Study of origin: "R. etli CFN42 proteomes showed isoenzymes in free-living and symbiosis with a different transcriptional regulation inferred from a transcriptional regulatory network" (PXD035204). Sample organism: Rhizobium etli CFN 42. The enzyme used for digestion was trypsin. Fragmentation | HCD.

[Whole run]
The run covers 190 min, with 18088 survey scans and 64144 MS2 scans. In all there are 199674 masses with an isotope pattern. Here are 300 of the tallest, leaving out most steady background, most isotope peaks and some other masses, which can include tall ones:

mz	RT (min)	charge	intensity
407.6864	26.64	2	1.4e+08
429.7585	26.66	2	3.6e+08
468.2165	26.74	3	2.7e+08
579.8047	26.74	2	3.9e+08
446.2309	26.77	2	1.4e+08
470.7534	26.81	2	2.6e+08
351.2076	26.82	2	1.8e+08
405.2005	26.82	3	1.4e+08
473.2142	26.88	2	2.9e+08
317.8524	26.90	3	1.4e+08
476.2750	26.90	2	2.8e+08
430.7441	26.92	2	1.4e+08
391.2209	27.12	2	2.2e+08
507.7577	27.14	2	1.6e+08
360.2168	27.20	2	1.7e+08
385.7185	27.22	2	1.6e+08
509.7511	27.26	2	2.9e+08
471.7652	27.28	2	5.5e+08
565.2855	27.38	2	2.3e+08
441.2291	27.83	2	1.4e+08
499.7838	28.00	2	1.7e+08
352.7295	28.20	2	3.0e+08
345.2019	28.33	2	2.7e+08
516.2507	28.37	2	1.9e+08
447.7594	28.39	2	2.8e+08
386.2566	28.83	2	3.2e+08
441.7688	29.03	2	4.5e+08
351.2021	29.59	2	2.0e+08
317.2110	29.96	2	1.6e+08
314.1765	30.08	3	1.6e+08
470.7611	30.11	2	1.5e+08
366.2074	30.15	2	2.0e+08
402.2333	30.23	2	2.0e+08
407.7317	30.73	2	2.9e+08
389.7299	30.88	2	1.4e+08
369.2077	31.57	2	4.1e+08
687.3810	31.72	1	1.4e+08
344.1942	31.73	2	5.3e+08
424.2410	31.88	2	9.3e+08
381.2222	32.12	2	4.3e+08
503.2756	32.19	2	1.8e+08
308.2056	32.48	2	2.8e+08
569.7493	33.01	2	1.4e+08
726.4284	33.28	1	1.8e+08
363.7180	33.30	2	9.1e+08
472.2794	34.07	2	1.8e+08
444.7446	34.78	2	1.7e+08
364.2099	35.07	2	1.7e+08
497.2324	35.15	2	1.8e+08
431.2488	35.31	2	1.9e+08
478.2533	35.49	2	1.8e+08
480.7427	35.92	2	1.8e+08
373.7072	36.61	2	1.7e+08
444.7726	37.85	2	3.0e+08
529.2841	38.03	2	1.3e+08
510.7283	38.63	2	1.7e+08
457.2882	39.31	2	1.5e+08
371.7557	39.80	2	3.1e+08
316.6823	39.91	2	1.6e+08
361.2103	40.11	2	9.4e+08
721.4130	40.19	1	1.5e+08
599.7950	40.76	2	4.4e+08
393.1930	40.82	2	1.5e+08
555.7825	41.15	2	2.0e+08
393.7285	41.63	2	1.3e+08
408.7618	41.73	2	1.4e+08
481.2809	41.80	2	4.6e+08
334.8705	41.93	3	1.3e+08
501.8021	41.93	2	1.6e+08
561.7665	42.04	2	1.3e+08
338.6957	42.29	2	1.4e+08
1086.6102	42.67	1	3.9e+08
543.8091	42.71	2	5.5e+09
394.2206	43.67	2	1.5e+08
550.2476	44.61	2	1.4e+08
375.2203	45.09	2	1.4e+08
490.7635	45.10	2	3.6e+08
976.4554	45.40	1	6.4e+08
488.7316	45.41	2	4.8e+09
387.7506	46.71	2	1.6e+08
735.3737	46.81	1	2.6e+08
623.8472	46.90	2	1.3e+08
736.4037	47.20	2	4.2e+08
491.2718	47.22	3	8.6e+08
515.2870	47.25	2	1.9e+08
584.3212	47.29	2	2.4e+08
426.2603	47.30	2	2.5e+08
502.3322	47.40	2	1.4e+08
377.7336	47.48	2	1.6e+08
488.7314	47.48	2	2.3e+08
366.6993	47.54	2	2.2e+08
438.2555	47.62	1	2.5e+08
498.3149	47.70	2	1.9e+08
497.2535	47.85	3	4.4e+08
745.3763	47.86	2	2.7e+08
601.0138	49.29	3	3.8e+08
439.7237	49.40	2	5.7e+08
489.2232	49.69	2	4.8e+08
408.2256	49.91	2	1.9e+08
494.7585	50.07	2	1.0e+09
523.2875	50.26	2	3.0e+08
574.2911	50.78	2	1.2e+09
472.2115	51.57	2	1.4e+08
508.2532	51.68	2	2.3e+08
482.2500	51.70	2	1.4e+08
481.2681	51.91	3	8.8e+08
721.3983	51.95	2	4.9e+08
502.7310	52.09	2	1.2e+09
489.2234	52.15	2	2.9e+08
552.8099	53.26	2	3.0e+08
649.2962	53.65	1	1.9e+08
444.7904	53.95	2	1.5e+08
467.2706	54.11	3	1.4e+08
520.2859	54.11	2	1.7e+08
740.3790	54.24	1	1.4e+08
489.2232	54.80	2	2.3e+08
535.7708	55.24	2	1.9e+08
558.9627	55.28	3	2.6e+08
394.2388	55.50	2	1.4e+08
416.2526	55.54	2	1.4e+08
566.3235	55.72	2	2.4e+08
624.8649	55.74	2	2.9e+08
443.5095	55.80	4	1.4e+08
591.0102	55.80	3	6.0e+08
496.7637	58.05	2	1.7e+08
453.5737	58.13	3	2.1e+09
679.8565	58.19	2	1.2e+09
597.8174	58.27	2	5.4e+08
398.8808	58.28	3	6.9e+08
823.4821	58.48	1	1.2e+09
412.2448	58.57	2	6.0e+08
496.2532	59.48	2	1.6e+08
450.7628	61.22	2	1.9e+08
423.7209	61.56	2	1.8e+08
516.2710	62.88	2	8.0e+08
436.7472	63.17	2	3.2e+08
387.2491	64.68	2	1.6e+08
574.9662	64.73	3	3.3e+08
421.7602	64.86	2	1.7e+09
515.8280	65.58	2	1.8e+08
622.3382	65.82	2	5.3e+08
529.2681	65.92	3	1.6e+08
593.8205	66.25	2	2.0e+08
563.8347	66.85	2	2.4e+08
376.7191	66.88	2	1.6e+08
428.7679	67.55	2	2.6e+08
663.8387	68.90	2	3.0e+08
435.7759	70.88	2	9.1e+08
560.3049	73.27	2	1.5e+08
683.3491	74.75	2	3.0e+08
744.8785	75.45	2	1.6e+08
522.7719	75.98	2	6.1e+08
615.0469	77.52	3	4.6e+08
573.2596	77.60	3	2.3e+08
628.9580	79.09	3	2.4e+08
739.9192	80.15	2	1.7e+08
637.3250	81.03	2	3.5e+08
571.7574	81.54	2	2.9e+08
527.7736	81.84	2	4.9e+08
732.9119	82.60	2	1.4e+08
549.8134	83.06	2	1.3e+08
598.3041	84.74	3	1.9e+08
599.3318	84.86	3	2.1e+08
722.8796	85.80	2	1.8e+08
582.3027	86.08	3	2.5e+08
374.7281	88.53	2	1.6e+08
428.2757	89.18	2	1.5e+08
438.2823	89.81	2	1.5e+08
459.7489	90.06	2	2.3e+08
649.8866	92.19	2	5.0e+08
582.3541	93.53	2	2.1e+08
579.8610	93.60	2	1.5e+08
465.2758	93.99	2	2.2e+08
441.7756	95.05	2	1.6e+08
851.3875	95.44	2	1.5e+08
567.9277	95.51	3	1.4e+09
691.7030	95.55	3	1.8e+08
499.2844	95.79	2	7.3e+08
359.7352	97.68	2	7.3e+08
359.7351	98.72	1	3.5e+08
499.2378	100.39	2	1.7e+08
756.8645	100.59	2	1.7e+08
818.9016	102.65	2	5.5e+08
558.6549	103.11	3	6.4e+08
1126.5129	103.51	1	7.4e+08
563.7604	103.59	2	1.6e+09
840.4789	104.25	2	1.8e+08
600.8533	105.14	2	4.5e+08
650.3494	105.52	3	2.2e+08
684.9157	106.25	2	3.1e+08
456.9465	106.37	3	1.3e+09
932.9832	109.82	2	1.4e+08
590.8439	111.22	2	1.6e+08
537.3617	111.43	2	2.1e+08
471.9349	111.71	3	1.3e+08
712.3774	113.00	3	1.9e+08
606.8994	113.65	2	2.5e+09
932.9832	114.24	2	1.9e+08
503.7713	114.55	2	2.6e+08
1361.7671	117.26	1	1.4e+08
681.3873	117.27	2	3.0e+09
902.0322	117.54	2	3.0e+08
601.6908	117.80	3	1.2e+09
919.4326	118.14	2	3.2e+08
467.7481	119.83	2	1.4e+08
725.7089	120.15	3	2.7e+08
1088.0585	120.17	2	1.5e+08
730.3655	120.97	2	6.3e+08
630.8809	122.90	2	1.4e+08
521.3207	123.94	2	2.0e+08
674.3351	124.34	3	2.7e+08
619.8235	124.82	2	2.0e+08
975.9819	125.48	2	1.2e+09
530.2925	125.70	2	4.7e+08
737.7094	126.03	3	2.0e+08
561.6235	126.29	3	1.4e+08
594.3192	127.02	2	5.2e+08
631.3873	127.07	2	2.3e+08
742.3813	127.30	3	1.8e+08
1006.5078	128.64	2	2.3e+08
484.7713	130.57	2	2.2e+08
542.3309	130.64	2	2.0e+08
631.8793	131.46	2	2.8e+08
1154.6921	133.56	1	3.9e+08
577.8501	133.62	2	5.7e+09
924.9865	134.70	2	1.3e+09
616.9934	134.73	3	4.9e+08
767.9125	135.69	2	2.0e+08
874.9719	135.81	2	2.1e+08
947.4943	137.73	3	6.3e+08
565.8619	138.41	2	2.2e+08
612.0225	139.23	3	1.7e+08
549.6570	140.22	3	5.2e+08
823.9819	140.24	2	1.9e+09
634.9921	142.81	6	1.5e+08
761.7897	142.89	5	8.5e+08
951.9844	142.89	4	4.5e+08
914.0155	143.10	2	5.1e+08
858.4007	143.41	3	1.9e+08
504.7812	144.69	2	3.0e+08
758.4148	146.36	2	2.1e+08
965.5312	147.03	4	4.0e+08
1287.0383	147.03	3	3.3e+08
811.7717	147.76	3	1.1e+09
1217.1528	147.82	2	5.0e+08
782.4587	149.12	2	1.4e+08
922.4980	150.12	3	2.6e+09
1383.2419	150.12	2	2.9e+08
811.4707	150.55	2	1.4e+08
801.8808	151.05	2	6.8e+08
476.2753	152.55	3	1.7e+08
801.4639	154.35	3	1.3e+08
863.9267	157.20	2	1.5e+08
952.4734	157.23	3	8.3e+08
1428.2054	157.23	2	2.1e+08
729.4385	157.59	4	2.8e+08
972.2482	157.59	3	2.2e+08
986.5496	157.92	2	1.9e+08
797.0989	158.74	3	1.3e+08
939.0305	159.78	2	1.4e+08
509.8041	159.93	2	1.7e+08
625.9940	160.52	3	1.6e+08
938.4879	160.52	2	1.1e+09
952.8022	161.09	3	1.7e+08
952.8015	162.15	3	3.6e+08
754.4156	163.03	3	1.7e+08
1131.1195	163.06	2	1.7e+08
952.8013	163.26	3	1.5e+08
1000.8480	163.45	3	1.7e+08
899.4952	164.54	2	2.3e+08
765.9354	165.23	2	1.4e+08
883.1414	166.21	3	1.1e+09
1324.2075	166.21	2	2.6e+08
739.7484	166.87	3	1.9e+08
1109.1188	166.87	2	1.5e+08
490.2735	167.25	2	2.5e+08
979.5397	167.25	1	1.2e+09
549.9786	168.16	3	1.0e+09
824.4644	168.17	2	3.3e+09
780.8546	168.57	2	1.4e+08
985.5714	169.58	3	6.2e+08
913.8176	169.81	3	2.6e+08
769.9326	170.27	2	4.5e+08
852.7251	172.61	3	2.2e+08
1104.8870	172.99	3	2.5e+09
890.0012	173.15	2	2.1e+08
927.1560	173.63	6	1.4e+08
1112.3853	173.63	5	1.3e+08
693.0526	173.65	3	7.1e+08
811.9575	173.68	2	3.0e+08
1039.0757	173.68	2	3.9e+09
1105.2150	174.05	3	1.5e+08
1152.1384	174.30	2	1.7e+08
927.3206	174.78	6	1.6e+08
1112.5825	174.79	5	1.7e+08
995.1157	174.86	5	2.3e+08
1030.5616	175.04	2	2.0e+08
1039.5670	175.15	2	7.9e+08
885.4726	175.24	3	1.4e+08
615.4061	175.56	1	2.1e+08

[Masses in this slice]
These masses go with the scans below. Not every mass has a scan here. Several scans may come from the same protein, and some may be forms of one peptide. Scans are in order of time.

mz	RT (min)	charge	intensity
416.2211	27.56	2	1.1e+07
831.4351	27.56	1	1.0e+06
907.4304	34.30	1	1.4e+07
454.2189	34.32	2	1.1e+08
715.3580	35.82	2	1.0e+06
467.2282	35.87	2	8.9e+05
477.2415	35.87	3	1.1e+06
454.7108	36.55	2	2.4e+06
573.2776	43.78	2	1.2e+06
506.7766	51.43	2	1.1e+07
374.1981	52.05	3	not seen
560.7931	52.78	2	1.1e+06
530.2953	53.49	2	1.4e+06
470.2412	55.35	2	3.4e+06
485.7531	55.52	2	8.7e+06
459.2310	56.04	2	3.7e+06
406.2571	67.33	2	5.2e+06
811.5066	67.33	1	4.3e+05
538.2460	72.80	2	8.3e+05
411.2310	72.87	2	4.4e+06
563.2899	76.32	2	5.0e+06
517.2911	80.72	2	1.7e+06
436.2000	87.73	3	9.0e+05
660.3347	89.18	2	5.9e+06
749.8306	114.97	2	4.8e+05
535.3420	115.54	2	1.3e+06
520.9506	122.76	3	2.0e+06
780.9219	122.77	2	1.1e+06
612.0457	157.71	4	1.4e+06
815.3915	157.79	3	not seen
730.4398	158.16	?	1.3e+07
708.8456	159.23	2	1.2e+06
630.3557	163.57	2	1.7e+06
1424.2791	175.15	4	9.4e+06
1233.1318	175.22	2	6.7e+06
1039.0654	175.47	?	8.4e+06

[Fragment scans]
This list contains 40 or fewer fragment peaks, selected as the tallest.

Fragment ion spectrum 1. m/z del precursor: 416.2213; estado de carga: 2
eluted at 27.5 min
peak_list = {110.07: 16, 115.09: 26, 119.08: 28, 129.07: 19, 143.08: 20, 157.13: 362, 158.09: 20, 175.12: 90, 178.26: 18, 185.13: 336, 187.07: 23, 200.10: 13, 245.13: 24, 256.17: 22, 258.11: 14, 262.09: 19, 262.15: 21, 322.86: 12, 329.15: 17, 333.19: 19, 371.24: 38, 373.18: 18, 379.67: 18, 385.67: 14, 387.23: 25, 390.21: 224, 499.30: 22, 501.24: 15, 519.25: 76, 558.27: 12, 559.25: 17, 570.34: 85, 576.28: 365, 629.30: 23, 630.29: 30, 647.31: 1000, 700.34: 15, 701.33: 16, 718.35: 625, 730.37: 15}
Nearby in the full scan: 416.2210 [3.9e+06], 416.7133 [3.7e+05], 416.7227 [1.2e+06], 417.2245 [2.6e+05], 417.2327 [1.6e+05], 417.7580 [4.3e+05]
Best candidate: IAAGEGASR, probability 99%
From: tRNA and rRNA cytosine-C5-methylase (RNA methyltransferase) protein (sun, Q2KDF9)
Interpreted peaks:
internal AA-CO 115.09
internal AG 129.07
internal AA 143.08
a_2 157.13
y_1-NH3 158.09
y_1 175.12
b_2 185.13
internal GE 187.07
internal AAG 200.10
y_2-NH3 245.13
b_3 256.17
internal AGE 258.11
y_2 262.15
internal AAGE 329.15
y_3 333.19
y_4-NH3 373.18
y_4 390.21
y_5-H2O 501.24
y_5 519.25
y_6-H2O 558.27
y_6-NH3 559.25
y_6 576.28
y_7-H2O 629.30
y_7-NH3 630.29
y_7 647.31
y_8-H2O 700.34
y_8-NH3 701.33
y_8 718.35

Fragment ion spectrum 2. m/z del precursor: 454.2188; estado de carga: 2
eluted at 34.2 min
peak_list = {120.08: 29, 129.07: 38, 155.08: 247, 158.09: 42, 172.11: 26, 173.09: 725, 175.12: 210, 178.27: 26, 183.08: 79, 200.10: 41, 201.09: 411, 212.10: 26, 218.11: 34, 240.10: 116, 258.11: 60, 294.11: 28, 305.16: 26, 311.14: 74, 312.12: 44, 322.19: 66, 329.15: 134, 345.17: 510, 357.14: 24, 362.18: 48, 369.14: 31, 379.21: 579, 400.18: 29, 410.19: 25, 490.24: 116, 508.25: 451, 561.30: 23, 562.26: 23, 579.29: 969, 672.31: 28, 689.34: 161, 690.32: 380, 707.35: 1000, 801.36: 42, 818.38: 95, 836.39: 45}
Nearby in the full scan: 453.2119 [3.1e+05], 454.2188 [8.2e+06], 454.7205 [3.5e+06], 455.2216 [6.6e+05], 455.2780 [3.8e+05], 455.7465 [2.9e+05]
Best candidate: AEQAEGFR, probability 99%
From: Fe-S cofactor nitrogenase synthesis protein (RHE_PD00220, Q79BF4)
Interpreted peaks:
Imm-F 120.08
y_1-NH3 158.09
internal QA-CO 172.11
a_2 173.09
y_1 175.12
b_2-H2O 183.08
internal QA 200.10
b_2 201.09
internal EQ-H2O 240.10
internal EQ 258.11
y_2-NH3 305.16
b_3-H2O 311.14
b_3-NH3 312.12
y_2 322.19
b_3 329.15
y_6-H2O^2 345.17
y_3-NH3 362.18
y_3 379.21
b_4 400.18
y_7-NH3^2 410.19
y_4-H2O 490.24
y_4 508.25
y_5-NH3 562.26
y_5 579.29
y_6-H2O 689.34
y_6-NH3 690.32
y_6 707.35
y_7-H2O 818.38
y_7 836.39

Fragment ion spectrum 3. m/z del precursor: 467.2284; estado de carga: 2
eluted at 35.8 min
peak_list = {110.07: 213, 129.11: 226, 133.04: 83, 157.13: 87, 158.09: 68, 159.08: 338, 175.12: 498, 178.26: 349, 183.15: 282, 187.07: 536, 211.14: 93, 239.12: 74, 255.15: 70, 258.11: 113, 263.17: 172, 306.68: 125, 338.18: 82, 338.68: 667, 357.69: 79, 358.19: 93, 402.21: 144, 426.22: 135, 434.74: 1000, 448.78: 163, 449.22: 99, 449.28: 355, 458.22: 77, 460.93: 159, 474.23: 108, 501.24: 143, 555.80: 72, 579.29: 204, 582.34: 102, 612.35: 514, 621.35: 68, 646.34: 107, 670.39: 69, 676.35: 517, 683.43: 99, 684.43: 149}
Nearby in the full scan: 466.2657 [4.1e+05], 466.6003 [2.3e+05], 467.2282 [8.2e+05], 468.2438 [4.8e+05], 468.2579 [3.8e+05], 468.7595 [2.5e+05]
Best candidate: DAAPISGM(ox)R, probability 98%
From: Transglutaminase protein (RHE_CH03158, Q2K5G2)
Interpreted peaks:
y_1-NH3 158.09
a_2 159.08
y_1 175.12
b_2 187.07
b_3 258.11
y_6-CH4SO^2 306.68
y_6^2 338.68
y_4-CH4SO 402.21
precursor-H2O^2 458.22
y_5 579.29
y_6-CH4SO 612.35
y_6 676.35

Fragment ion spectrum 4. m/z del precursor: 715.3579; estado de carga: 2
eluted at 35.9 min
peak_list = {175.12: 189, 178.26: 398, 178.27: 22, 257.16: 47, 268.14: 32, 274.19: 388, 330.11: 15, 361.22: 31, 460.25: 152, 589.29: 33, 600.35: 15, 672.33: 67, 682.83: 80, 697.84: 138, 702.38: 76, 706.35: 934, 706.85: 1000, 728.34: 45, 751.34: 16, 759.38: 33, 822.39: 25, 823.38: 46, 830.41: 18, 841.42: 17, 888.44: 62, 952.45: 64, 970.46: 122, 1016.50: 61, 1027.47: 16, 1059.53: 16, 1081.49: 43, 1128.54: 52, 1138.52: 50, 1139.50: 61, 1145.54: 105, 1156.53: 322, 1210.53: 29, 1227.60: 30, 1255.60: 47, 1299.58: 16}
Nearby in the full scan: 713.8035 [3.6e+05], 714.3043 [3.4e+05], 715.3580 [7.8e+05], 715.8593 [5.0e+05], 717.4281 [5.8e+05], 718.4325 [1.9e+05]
Best candidate: QREQGEIEGEVR, probability 99%
From: Hypothetical conserved protein (RHE_CH03494, Q2K4I6)
Interpreted peaks:
y_1 175.12
y_2-NH3 257.16
b_2-NH3 268.14
y_2 274.19
y_4 460.25
y_5 589.29
y_6 702.38
precursor-H2O^2 706.35
precursor-NH3^2 706.85
b_6 728.34
b_7 841.42
y_8 888.44
b_8-H2O 952.45
b_8 970.46
y_9 1016.50
a_10 1128.54
b_10-H2O 1138.52
b_10-NH3 1139.50
y_10 1145.54
b_10 1156.53
a_11 1227.60
b_11 1255.60

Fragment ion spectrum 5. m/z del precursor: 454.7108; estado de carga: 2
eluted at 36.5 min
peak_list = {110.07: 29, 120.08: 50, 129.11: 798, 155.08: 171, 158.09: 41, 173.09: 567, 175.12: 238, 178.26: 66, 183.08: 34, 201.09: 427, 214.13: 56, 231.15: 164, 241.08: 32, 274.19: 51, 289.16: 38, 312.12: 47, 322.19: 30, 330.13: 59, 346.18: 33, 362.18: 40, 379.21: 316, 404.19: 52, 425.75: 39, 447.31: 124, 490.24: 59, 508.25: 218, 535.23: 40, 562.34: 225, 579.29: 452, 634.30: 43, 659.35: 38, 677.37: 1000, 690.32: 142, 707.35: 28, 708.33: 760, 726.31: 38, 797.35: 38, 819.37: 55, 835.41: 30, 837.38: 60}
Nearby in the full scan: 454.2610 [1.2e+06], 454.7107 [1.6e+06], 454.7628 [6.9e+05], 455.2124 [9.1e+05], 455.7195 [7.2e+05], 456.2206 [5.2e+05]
Compared with scan 2, the neutral mass is about 0.98 Da heavier. The peaks in common include scan 2's b_2, y_1, y_2, y_3, y_4 and y_5. Moved by the same mass: that scan's b_3 to 330.13, y_6 to 708.33, y_7 to 837.38.
Best candidate: AEQ(deam)AEGFR, probability 99%
From: Fe-S cofactor nitrogenase synthesis protein (RHE_PD00220, Q79BF4)
Interpreted peaks:
Imm-F 120.08
y_1-NH3 158.09
a_2 173.09
y_1 175.12
b_2-H2O 183.08
b_2 201.09
b_3-H2O 312.12
y_2 322.19
b_3 330.13
y_3-NH3 362.18
y_3 379.21
y_4-H2O 490.24
y_4 508.25
y_5 579.29
y_6-H2O 690.32
y_6 708.33
y_7-H2O 819.37
y_7 837.38

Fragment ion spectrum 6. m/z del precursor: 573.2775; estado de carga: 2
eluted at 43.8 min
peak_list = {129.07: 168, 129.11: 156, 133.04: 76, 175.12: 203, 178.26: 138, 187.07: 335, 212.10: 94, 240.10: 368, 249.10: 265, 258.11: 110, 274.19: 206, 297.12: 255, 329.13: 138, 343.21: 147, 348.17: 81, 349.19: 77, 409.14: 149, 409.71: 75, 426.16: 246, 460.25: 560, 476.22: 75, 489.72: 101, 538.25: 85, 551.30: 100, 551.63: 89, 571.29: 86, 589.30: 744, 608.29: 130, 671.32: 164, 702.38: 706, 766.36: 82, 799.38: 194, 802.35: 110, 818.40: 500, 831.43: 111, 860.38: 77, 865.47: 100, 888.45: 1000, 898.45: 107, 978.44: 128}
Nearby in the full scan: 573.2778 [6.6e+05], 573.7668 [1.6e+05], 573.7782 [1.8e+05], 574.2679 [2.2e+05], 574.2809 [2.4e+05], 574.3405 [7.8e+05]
Against scan 4, this peptide measures about 284.16 Da lighter. Recurring here: scan 4's y_1, y_2, y_4, y_5, y_6 and y_8.
Best candidate: EQGEIEGEVR, probability 99%
From: Hypothetical conserved protein (RHE_CH03494, Q2K4I6)
Interpreted peaks:
y_1 175.12
internal GE 187.07
b_2-H2O 240.10
b_2 258.11
y_2 274.19
b_3-H2O 297.12
b_4-H2O 426.16
y_4 460.25
y_5-H2O 571.29
y_5 589.30
y_6 702.38
y_7 831.43
y_8 888.45

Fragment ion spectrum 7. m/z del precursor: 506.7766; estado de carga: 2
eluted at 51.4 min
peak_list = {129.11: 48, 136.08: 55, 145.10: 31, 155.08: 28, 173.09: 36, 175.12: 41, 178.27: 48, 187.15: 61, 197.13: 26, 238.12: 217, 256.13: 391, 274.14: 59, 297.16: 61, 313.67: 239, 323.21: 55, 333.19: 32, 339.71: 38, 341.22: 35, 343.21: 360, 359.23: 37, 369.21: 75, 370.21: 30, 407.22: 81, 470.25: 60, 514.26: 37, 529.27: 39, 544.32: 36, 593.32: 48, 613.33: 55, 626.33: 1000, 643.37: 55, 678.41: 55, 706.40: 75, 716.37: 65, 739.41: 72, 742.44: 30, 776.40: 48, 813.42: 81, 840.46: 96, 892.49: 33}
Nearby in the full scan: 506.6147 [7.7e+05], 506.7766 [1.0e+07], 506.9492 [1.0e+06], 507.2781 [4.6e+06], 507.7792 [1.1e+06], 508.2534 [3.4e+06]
Best candidate: ATTLPADPAR, probability 99%
From: Nucleoside 2-deoxyribosyltransferase protein (RHE_CH01713, Q2K9H8)
Interpreted peaks:
a_2 145.10
b_2-H2O 155.08
b_2 173.09
y_1 175.12
b_3-H2O 256.13
b_3 274.14
y_6^2 313.67
y_3 343.21
b_4-H2O 369.21
y_7^2 370.21
y_5 529.27
y_6 626.33
y_7 739.41
y_8 840.46
Likely also present: IREHGLPGDAANLR, 3+, precursor 506.94. Ions: y_5 544.32, b_5 593.32, b_6 706.40, y_7 716.37, y_8 813.42

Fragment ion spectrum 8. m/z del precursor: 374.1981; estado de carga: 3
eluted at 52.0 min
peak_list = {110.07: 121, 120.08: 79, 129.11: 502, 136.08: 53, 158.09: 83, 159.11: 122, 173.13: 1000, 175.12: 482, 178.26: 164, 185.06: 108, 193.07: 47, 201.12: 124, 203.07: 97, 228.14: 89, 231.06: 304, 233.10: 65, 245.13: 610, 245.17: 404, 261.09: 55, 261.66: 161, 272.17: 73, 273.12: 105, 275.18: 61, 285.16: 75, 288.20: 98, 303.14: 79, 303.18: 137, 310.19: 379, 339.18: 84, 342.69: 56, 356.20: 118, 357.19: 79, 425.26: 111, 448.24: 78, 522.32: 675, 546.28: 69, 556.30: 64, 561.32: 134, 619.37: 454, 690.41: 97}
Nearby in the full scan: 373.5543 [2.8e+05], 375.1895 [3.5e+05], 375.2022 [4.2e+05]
Best candidate: SLDDAPPHIR, probability 99%
From: tRNA and rRNA cytosine-C5-methylase (RNA methyltransferase) protein (sun, Q2KDF9)
Interpreted peaks:
Imm-H 110.07
y_1-NH3 158.09
a_2 173.13
y_1 175.12
b_2 201.12
internal DD-CO 203.07
internal DD 231.06
y_4^2 261.66
y_2 288.20
y_5^2 310.19
y_3 425.26
y_4 522.32
y_5 619.37
y_6 690.41

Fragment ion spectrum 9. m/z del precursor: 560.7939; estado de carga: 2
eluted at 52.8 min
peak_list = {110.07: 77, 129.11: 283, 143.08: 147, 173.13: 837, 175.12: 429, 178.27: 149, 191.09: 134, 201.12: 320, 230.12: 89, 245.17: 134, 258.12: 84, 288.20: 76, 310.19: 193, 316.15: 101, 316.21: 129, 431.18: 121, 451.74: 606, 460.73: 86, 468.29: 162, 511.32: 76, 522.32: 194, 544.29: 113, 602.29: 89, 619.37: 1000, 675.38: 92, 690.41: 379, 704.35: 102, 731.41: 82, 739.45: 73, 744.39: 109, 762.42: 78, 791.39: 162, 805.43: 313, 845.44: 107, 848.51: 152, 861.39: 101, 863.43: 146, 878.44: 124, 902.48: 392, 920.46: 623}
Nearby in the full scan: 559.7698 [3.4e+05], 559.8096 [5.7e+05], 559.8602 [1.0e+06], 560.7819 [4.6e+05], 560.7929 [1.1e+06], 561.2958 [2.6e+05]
Same neutral mass as scan 8, in a different charge state. Recurring here: scan 8's b_2, y_1, y_2, y_4, y_5, y_5^2 and y_6.
Best candidate: SLDDAPPHIR, probability 99%
From: tRNA and rRNA cytosine-C5-methylase (RNA methyltransferase) protein (sun, Q2KDF9)
Interpreted peaks:
Imm-H 110.07
a_2 173.13
y_1 175.12
b_2 201.12
y_2 288.20
y_5^2 310.19
b_3 316.15
b_4 431.18
y_8^2 460.73
y_4 522.32
y_5 619.37
y_6 690.41
y_7 805.43
y_8 920.46

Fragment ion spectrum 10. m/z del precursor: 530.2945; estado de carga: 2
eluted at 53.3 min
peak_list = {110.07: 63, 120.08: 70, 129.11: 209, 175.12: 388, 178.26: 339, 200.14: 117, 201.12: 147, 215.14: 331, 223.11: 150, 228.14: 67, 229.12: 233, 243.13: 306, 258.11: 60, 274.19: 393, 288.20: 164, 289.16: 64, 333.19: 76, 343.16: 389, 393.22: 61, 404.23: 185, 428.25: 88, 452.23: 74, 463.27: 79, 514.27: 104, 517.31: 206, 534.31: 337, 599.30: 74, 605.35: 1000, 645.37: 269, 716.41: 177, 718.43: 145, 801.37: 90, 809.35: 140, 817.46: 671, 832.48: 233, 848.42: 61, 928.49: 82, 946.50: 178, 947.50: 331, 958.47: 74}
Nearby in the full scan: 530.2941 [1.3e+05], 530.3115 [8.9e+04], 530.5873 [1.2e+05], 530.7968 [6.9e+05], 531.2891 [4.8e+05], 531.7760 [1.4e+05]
Best candidate: IETAQLASAR, probability 99%
From: Hypothetical conserved protein (RHE_PD00007, Q8KKT4)
Interpreted peaks:
y_1 175.12
a_2 215.14
b_2 243.13
y_3 333.19
y_4 404.23
y_5 517.31
y_6 645.37
y_7 716.41
y_8 817.46
y_9-H2O 928.49
y_9 946.50

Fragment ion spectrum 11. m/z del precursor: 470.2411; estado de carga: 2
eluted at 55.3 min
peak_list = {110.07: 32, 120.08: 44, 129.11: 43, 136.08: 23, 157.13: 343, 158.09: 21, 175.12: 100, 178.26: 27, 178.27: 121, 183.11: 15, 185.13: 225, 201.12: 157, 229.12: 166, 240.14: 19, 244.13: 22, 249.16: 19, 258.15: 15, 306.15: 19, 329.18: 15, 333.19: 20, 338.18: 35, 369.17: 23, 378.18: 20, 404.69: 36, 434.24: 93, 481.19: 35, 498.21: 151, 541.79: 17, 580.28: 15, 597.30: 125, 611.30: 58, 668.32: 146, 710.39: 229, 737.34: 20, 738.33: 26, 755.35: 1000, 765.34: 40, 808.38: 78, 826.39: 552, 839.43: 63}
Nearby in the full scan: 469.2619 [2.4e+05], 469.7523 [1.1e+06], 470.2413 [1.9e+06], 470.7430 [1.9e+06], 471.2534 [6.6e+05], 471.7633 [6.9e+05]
Best candidate: IASGLC(cam)YR, probability 99%
From: Transglutaminase protein (RHE_CH03158, Q2K5G2)
Interpreted peaks:
Imm-Y 136.08
a_2 157.13
y_1-NH3 158.09
y_1 175.12
b_2 185.13
internal SGL-H2O 240.14
internal SGL 258.15
y_4^2 306.15
b_4 329.18
y_2 338.18
y_6-H2O^2 369.17
y_6^2 378.18
y_7-H2O^2 404.69
y_3-NH3 481.19
y_3 498.21
y_4 611.30
y_5 668.32
y_6-H2O 737.34
y_6-NH3 738.33
y_6 755.35
y_7-H2O 808.38
y_7 826.39

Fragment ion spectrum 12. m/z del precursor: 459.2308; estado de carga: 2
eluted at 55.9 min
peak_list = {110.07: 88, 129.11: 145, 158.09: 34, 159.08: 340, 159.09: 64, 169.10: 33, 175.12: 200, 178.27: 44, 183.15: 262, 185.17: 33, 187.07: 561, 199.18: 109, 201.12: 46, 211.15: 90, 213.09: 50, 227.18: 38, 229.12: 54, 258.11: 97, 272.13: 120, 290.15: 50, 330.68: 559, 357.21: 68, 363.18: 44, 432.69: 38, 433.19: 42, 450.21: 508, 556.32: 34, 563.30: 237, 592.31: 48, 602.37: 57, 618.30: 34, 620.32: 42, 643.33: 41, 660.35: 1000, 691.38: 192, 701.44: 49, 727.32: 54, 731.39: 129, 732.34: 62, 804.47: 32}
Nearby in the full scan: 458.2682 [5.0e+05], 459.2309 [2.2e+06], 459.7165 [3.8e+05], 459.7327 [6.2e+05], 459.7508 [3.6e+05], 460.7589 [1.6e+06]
Relative to scan 3, the neutral mass is about 16.00 Da lighter. Shared peaks include scan 3's b_2, b_3 and y_1. Shifted by that mass, divided by the ion's charge: scan 3's y_5 to 563.30, y_6 to 660.35, y_6^2 to 330.68.
Best candidate: DAAPISGMR, probability 99%
From: Transglutaminase protein (RHE_CH03158, Q2K5G2)
Interpreted peaks:
y_1-NH3 158.09
a_2 159.08
internal AP 169.10
y_1 175.12
internal PI-CO 183.15
b_2 187.07
internal IS 201.12
internal PI 211.15
b_3 258.11
y_6^2 330.68
y_3 363.18
y_4-NH3 433.19
y_4 450.21
y_5 563.30
y_6-NH3 643.33
y_6 660.35
y_7 731.39

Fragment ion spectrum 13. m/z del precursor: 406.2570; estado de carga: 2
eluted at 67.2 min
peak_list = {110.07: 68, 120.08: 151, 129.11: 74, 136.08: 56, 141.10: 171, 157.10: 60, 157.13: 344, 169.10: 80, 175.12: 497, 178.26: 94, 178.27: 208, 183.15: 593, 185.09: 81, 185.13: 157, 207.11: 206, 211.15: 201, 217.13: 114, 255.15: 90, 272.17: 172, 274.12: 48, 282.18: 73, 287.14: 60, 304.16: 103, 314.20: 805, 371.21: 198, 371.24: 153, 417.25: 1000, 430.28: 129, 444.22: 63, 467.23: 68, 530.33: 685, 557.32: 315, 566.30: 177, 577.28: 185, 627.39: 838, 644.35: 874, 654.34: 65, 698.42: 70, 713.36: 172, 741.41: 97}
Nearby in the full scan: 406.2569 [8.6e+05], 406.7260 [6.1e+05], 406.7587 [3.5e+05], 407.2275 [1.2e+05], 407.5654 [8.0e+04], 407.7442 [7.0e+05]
Best candidate: LAPIIER, probability 99%
From: tRNA and rRNA cytosine-C5-methylase (RNA methyltransferase) protein (sun, Q2KDF9)
Interpreted peaks:
a_2 157.13
y_1 175.12
internal PI-CO 183.15
b_2 185.13
internal PI 211.15
b_3 282.18
y_2-NH3 287.14
y_2 304.16
y_5^2 314.20
y_3 417.25
y_4 530.33
y_5 627.39
y_6 698.42
Likely also present: APSWVPR, 2+, precursor 406.73. Ions: b_2 169.10, y_2 272.17, y_3 371.24, y_4 557.32, y_5 644.35, y_6 741.41

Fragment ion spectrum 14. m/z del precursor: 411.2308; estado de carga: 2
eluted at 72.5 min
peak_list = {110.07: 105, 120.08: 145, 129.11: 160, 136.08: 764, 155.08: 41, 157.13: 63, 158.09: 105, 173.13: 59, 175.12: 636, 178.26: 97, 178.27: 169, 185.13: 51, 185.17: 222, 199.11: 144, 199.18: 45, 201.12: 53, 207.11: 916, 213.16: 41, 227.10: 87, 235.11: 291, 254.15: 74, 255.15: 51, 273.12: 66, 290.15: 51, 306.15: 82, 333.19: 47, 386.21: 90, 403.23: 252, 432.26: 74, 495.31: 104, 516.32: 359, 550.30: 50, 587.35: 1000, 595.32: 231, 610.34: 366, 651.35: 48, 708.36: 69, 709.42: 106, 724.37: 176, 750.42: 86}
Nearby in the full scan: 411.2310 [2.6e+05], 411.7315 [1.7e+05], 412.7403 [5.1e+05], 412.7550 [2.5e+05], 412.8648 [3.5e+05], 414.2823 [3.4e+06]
Best candidate: AYALLDR, probability 99%
From: Phosphoribosylamine--glycine ligase (purD, Q2KBT9)
Interpreted peaks:
Imm-Y 136.08
internal AL-CO 157.13
y_1-NH3 158.09
y_1 175.12
internal AL 185.13
a_2 207.11
b_2 235.11
y_2-NH3 273.12
y_2 290.15
b_3 306.15
y_3-NH3 386.21
y_3 403.23
y_4 516.32
y_5 587.35
y_6 750.42

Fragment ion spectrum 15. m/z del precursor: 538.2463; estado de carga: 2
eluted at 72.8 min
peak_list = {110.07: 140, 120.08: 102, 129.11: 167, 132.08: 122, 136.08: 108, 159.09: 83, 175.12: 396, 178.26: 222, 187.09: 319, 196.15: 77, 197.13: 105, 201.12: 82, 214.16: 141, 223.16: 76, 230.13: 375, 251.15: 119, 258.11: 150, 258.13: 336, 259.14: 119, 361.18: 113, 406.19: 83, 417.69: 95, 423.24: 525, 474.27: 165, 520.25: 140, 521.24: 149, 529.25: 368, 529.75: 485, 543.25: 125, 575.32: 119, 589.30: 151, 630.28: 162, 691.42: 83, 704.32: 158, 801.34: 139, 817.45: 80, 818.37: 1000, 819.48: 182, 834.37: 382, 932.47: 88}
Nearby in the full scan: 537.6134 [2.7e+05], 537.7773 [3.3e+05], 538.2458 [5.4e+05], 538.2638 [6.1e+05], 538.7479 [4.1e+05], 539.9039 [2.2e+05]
Best candidate: AWNDDLADR, probability 99%
From: Hypothetical conserved protein (RHE_PD00007, Q8KKT4)
Interpreted peaks:
Imm-W 159.09
y_1 175.12
a_2 230.13
b_2 258.13
y_3 361.18
y_4 474.27
y_5 589.30
y_6 704.32
y_7-NH3 801.34
y_7 818.37

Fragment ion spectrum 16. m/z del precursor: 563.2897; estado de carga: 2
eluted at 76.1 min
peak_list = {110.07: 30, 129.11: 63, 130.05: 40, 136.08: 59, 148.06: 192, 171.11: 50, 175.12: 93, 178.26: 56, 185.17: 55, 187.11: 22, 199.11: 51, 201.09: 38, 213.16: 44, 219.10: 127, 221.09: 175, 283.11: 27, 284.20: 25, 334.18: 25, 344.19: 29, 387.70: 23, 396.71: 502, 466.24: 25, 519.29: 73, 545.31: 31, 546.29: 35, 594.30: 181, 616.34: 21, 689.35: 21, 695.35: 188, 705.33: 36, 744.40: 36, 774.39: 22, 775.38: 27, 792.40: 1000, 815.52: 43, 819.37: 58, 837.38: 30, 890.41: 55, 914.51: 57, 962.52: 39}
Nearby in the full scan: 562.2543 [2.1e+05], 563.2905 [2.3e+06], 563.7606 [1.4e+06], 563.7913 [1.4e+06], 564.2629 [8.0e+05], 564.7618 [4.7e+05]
Best candidate: YGIPTGAYQR, probability 99%
From: Phosphoribosylamine--glycine ligase (purD, Q2KBT9)
Interpreted peaks:
Imm-Y 136.08
internal GI 171.11
y_1 175.12
internal PT 199.11
b_2 221.09
b_3 334.18
y_7-H2O^2 387.70
y_7^2 396.71
y_3 466.24
y_5 594.30
y_6 695.35
y_7-H2O 774.39
y_7-NH3 775.38
y_7 792.40
y_9 962.52

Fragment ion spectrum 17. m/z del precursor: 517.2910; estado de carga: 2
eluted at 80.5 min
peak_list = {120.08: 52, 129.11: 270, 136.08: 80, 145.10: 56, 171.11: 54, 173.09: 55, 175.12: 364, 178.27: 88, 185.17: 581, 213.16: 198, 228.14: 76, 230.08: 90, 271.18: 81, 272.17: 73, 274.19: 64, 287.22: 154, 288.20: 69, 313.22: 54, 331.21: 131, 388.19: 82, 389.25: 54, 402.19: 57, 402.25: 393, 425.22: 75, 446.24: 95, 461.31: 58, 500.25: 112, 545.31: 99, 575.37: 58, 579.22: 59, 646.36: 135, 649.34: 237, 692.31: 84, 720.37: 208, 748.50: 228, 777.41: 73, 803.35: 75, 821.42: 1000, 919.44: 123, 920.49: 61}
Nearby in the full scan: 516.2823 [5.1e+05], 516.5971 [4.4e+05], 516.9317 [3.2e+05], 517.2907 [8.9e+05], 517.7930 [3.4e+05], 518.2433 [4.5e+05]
Best candidate: LVTAMETIR, probability 99%
From: Hypothetical conserved protein (RHE_CH03494, Q2K4I6)
Interpreted peaks:
internal TA-CO 145.10
internal TA 173.09
y_1 175.12
a_2 185.17
b_2 213.16
y_2-NH3 271.18
y_2 288.20
y_3 389.25
y_5 649.34
y_6 720.37
y_7 821.42
y_8 920.49

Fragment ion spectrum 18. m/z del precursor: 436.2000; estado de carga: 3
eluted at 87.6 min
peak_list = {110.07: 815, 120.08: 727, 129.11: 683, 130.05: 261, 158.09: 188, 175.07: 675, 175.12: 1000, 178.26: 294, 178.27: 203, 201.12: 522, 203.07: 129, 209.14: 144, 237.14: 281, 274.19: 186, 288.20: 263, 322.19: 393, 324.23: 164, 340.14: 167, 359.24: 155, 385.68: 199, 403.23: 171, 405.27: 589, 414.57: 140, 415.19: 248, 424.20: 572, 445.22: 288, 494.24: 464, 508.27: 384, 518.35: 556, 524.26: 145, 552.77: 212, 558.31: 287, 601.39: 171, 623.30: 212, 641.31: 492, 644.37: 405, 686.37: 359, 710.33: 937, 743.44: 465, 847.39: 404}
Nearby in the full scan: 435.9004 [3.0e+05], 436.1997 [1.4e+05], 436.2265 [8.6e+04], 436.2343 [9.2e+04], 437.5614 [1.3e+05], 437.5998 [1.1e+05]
Best candidate: DSGSLHSDFWR, probability 99%
From: Hypothetical conserved protein (RHE_PD00007, Q8KKT4)
Interpreted peaks:
Imm-H 110.07
Imm-F 120.08
y_1-NH3 158.09
a_2 175.07
y_1 175.12
internal SL 201.12
b_2 203.07
y_6-H2O^2 415.19
y_6^2 424.20
y_3 508.27
y_8^2 524.26
y_9^2 552.77
y_4 623.30
y_5 710.33
y_6 847.39

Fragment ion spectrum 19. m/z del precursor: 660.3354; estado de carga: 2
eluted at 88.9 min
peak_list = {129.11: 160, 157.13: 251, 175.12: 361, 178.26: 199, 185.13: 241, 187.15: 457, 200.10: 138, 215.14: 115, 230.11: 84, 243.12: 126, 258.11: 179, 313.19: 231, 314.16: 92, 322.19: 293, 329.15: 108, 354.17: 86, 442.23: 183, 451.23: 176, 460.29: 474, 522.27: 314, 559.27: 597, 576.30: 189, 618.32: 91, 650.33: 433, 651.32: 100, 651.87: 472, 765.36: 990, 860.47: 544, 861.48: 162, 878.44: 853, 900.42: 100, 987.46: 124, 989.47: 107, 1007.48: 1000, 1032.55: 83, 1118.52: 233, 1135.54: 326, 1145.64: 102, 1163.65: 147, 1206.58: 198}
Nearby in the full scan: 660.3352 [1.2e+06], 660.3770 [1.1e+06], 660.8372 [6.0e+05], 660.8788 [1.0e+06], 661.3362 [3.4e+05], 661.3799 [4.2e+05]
Best candidate: LAQELDQAEFR, probability 99%
From: Hypothetical conserved protein (RHE_CH03494, Q2K4I6)
Interpreted peaks:
a_2 157.13
y_1 175.12
b_2 185.13
internal AQ 200.10
internal QE-CO 230.11
internal QE 258.11
b_3 313.19
y_2 322.19
internal AQE 329.15
b_4 442.23
y_3 451.23
y_4 522.27
y_9-H2O^2 559.27
y_5 650.33
y_6 765.36
y_7 878.44
y_8-H2O 989.47
y_8 1007.48
y_9-NH3 1118.52
y_9 1135.54
y_10 1206.58

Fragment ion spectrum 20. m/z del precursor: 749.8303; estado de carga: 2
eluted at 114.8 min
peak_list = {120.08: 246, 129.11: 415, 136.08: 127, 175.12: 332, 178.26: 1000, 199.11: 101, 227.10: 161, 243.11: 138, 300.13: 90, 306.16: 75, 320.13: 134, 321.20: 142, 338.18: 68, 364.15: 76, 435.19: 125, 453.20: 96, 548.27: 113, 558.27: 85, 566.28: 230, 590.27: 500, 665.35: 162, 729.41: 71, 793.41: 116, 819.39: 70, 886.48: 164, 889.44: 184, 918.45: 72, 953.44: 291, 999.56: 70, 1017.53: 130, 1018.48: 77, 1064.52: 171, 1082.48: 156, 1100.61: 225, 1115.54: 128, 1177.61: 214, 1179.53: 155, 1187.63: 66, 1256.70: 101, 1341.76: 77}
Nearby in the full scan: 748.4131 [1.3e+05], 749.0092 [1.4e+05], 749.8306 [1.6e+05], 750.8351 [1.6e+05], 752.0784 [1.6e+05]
Best candidate: FGDPEC(cam)QVLM(ox)MR, probability 90%; or FGDPEC(cam)QVLMM(ox)R, probability 5%
Localization is not certain.
From: Phosphoribosylamine--glycine ligase (purD, Q2KBT9)
Interpreted peaks, assuming the first:
Imm-F 120.08
y_1 175.12
y_2 306.16
b_3 320.13
y_3 453.20
y_4-H2O 548.27
y_9-CH4SO^2 558.27
y_4 566.28
y_9^2 590.27
y_5 665.35
y_6-CH4SO 729.41
y_6 793.41
y_7-CH4SO 889.44
y_7 953.44
y_8-CH4SO 1018.48
y_8 1082.48
y_9-CH4SO 1115.54
y_9 1179.53
Likely also present: LAGAGIVVTDDEALR, 2+, precursor 750.41. Ions: y_7 819.39, y_8 918.45, y_9 1017.53, y_11 1187.63

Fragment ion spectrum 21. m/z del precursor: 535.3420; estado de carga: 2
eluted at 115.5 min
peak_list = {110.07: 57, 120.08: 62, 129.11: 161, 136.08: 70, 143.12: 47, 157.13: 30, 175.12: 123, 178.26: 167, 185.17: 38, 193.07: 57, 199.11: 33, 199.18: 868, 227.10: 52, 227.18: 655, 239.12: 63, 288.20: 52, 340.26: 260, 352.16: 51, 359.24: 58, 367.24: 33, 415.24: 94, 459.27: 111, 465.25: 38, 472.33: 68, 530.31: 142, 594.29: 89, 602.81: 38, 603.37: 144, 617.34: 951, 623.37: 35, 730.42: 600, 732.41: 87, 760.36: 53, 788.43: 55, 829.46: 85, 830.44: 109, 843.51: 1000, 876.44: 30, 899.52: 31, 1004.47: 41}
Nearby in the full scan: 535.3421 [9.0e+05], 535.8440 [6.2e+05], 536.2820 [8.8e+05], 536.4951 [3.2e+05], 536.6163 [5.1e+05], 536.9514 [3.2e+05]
Best candidate: LILISAGNIR, probability 99%
From: Hypothetical conserved protein (RHE_PD00007, Q8KKT4)
Interpreted peaks:
y_1 175.12
a_2 199.18
b_2 227.18
y_2 288.20
b_3 340.26
y_4 459.27
y_5 530.31
y_6 617.34
y_7 730.42
y_8 843.51

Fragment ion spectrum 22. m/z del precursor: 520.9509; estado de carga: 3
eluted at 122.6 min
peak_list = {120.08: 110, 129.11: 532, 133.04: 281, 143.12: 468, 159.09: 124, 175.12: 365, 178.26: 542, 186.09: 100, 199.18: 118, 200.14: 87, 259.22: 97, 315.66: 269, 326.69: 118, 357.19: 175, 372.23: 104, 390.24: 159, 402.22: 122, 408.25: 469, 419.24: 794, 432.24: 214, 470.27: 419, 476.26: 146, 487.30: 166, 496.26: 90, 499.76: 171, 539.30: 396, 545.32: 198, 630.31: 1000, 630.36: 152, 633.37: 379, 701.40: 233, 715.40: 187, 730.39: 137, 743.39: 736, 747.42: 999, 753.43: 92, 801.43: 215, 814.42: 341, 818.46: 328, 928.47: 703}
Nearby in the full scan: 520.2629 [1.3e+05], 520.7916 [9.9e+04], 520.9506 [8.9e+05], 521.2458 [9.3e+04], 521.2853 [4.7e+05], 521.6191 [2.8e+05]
Best candidate: RAEIC(cam)LANITPFR, probability 99%
From: Nucleoside 2-deoxyribosyltransferase protein (RHE_CH01713, Q2K9H8)
Interpreted peaks:
Imm-F 120.08
Imm-C(cam) 133.04
y_1 175.12
internal AN 186.09
b_5^2 315.66
b_3 357.19
y_3-NH3 402.22
y_3 419.24
b_4 470.27
b_5 630.31
y_5 633.37
a_6 715.40
y_6-NH3 730.39
b_6 743.39
y_6 747.42
y_7-NH3 801.43
b_7 814.42
y_7 818.46
b_8 928.47

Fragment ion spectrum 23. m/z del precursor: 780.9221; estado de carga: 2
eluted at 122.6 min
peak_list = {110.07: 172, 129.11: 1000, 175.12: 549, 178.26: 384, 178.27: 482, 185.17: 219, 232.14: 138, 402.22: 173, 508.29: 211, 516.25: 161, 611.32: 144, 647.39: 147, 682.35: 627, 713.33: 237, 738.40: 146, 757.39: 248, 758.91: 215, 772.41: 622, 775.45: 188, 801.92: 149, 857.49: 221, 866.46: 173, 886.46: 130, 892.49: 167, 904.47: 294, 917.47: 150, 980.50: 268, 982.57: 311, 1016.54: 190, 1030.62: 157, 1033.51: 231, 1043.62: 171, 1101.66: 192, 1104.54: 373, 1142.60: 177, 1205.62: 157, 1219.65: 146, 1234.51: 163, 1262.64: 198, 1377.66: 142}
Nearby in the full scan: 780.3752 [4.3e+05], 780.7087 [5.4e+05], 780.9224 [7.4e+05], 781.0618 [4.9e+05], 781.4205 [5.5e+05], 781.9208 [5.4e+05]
Best candidate: RAEIC(cam)LANITPFR, probability 60%
From: Nucleoside 2-deoxyribosyltransferase protein (RHE_CH01713, Q2K9H8), if the peptide is right
Interpreted peaks:
a_1 129.11
y_1 175.12
y_3-NH3 402.22
internal EIC(cam)L 516.25
b_11-H2O^2 611.32
precursor-NH3^2 772.41
b_10 1142.60

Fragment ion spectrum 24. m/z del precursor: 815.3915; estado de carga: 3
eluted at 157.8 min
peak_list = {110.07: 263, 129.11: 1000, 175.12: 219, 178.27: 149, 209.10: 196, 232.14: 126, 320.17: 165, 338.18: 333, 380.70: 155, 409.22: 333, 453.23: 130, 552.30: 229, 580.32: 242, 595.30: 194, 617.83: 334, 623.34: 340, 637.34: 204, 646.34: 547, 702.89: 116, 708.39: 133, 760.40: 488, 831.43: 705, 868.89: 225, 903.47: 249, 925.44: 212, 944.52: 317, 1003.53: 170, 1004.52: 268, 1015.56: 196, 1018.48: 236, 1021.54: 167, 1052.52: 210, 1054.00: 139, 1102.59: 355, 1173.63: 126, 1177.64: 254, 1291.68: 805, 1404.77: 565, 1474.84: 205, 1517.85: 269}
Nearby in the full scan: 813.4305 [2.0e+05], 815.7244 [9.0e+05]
Best candidate: LSHAWLMDDDSASAIAHAVMFR, probability 99%
From: tRNA and rRNA cytosine-C5-methylase (RNA methyltransferase) protein (sun, Q2KDF9)
Interpreted peaks:
Imm-H 110.07
y_1 175.12
internal HA 209.10
b_3-H2O 320.17
b_3 338.18
y_6^2 380.70
b_4 409.22
y_3 453.23
y_4 552.30
b_5 595.30
y_5 623.34
b_6 708.39
y_6 760.40
y_7 831.43
y_16^2 868.89
y_17^2 925.44
y_8 944.52
y_9 1015.56
y_18^2 1018.48
y_19^2 1054.00
y_10 1102.59
y_11 1173.63

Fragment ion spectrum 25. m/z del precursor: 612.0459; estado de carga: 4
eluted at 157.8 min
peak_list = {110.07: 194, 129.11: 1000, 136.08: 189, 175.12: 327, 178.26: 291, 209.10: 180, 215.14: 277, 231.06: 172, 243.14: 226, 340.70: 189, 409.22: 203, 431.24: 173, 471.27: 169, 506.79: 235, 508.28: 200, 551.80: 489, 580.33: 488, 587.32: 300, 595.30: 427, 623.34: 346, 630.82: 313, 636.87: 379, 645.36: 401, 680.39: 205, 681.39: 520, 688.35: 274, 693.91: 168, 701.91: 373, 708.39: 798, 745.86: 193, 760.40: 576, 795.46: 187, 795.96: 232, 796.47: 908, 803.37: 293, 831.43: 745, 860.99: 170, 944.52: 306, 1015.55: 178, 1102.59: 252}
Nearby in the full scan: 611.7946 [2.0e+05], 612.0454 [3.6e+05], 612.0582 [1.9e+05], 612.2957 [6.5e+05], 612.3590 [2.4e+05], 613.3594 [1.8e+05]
Best candidate: LSHAWLMDDDSASAIAHAVMFR at M+1, probability 99%
From: tRNA and rRNA cytosine-C5-methylase (RNA methyltransferase) protein (sun, Q2KDF9)
Interpreted peaks:
Imm-H 110.07
y_1 175.12
internal HA 209.10
internal DD 231.06
b_4 409.22
y_9^2 508.28
y_10^2 551.80
y_11^2 587.32
b_5 595.30
y_5 623.34
a_6 680.39
a_6 iso1 681.39
y_13^2 688.35
b_6 708.39
y_14^2 745.86
y_6 760.40
y_15^2 803.37
y_7 831.43
y_8 944.52
y_9 1015.55
y_10 1102.59

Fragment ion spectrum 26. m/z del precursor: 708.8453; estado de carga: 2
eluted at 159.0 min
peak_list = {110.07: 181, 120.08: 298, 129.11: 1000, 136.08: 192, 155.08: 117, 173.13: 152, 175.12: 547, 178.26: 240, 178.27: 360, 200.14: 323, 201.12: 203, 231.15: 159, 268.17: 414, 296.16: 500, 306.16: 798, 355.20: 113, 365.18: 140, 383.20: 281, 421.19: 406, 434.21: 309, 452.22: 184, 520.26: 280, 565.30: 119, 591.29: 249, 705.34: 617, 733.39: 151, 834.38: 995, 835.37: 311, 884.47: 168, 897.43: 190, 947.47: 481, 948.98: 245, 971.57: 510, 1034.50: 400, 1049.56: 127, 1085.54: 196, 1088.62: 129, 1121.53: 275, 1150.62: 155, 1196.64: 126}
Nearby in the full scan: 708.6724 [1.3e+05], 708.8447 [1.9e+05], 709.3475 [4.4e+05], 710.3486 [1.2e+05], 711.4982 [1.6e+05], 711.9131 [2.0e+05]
Best candidate: (pyro)-QAISSLENAVDMR, probability 99%
From: Hypothetical conserved protein (RHE_CH03494, Q2K4I6)
Interpreted peaks:
a_2 155.08
internal IS-CO 173.13
y_1 175.12
internal IS 201.12
a_3 268.17
b_3 296.16
y_2 306.16
a_4 355.20
b_4-H2O 365.18
b_4 383.20
y_3 421.19
b_5-H2O 452.22
y_4 520.26
b_6-H2O 565.30
y_5 591.29
y_6 705.34
y_7 834.38
b_9 897.43
y_8 947.47
y_9 1034.50
y_10 1121.53

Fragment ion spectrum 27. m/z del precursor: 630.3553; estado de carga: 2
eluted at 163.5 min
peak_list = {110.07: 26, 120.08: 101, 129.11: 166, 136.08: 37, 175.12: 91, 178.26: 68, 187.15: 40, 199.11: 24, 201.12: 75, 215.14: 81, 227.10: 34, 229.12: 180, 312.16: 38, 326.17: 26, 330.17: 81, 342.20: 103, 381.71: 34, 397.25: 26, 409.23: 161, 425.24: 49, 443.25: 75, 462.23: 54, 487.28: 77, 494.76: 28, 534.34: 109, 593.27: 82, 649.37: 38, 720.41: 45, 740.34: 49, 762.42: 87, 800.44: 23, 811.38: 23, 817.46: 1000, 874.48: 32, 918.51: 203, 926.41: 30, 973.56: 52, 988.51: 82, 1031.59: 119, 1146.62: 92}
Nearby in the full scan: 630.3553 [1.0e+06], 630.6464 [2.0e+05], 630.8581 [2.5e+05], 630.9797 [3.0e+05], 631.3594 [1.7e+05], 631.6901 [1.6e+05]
Best candidate: IDLTPADLFVR, probability 99%
From: Hypothetical conserved protein (RHE_PD00007, Q8KKT4)
Interpreted peaks:
Imm-F 120.08
y_1 175.12
internal LT-CO 187.15
internal TP 199.11
a_2 201.12
internal LT 215.14
b_2 229.12
internal DLT-H2O 312.16
internal DLT 330.17
b_3 342.20
y_7^2 409.23
b_4-H2O 425.24
b_4 443.25
y_4 534.34
y_5 649.37
y_6 720.41
y_7-NH3 800.44
y_7 817.46
y_8 918.51
y_9 1031.59
y_10 1146.62

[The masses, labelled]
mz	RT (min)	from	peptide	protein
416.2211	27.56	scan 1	IAAGEGASR	sun
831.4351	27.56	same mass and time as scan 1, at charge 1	IAAGEGASR	sun
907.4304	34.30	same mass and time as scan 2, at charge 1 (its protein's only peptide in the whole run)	AEQAEGFR	Fe-S cofactor nitrogenase synthesis protein (Q79BF4) (rests on one peptide)
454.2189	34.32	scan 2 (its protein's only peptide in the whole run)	AEQAEGFR	Fe-S cofactor nitrogenase synthesis protein (Q79BF4) (rests on one peptide)
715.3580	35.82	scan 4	QREQGEIEGEVR	Hypothetical conserved protein (Q2K4I6)
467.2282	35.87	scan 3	DAAPISGM(ox)R	Transglutaminase protein (Q2K5G2)
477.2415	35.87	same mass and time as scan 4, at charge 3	QREQGEIEGEVR	Hypothetical conserved protein (Q2K4I6)
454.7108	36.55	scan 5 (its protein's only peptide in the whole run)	AEQ(deam)AEGFR	Fe-S cofactor nitrogenase synthesis protein (Q79BF4) (rests on one peptide)
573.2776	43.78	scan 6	EQGEIEGEVR	Hypothetical conserved protein (Q2K4I6)
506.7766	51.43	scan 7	ATTLPADPAR	Nucleoside 2-deoxyribosyltransferase protein (Q2K9H8)
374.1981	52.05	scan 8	SLDDAPPHIR	sun
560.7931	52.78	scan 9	SLDDAPPHIR	sun
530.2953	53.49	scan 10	IETAQLASAR	Hypothetical conserved protein (Q8KKT4)
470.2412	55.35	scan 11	IASGLC(cam)YR	Transglutaminase protein (Q2K5G2)
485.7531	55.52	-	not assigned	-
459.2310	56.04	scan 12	DAAPISGMR	Transglutaminase protein (Q2K5G2)
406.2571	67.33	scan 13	LAPIIER	sun
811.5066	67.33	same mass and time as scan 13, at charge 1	LAPIIER	sun
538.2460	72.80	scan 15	AWNDDLADR	Hypothetical conserved protein (Q8KKT4)
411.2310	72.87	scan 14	AYALLDR	purD
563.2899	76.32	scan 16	YGIPTGAYQR	purD
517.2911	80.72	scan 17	LVTAMETIR	Hypothetical conserved protein (Q2K4I6)
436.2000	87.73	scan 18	DSGSLHSDFWR	Hypothetical conserved protein (Q8KKT4)
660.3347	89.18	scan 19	LAQELDQAEFR	Hypothetical conserved protein (Q2K4I6)
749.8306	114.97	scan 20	FGDPEC(cam)QVLM(ox)MR (site uncertain)	purD
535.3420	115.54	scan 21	LILISAGNIR	Hypothetical conserved protein (Q8KKT4)
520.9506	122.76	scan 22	RAEIC(cam)LANITPFR	Nucleoside 2-deoxyribosyltransferase protein (Q2K9H8)
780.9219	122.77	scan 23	RAEIC(cam)LANITPFR (uncertain)	Nucleoside 2-deoxyribosyltransferase protein (Q2K9H8), if the peptide is right
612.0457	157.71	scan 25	LSHAWLMDDDSASAIAHAVMFR at M+1	sun
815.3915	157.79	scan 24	LSHAWLMDDDSASAIAHAVMFR	sun
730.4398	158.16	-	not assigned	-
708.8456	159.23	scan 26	(pyro)-QAISSLENAVDMR	Hypothetical conserved protein (Q2K4I6)
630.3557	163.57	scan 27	IDLTPADLFVR	Hypothetical conserved protein (Q8KKT4)
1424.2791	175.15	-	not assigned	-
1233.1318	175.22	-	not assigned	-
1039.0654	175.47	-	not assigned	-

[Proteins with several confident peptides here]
- Scans 1, 8, 9, 13, 24 and 25: 4 peptides of tRNA and rRNA cytosine-C5-methylase (RNA methyltransferase) protein (sun, Q2KDF9). These scans cover residues 58-79, 114-123, 190-198 and 269-275 of its 429 residues.
- Scans 3, 11 and 12: 2 peptides of Transglutaminase protein (RHE_CH03158, Q2K5G2). These scans cover residues 232-248 of its 274 residues.
- Scans 4, 6, 17, 19 and 26: 5 peptides of Hypothetical conserved protein (RHE_CH03494, Q2K4I6). These scans cover residues 17-29, 33-44, 53-63 and 78-86 of its 91 residues.
- Scans 7 and 22: 2 peptides of Nucleoside 2-deoxyribosyltransferase protein (RHE_CH01713, Q2K9H8). These scans cover residues 63-75 and 161-170 of its 187 residues. Scan 23 may belong here too.
- Scans 10, 15, 18, 21 and 27: 5 peptides of Hypothetical conserved protein (RHE_PD00007, Q8KKT4). These scans cover residues 153-162, 260-268, 424-444 and 746-756 of its 823 residues.
- Scans 14, 16 and 20: 3 peptides of Phosphoribosylamine--glycine ligase (purD, Q2KBT9). These scans cover residues 113-122, 287-298 and 395-401 of its 427 residues.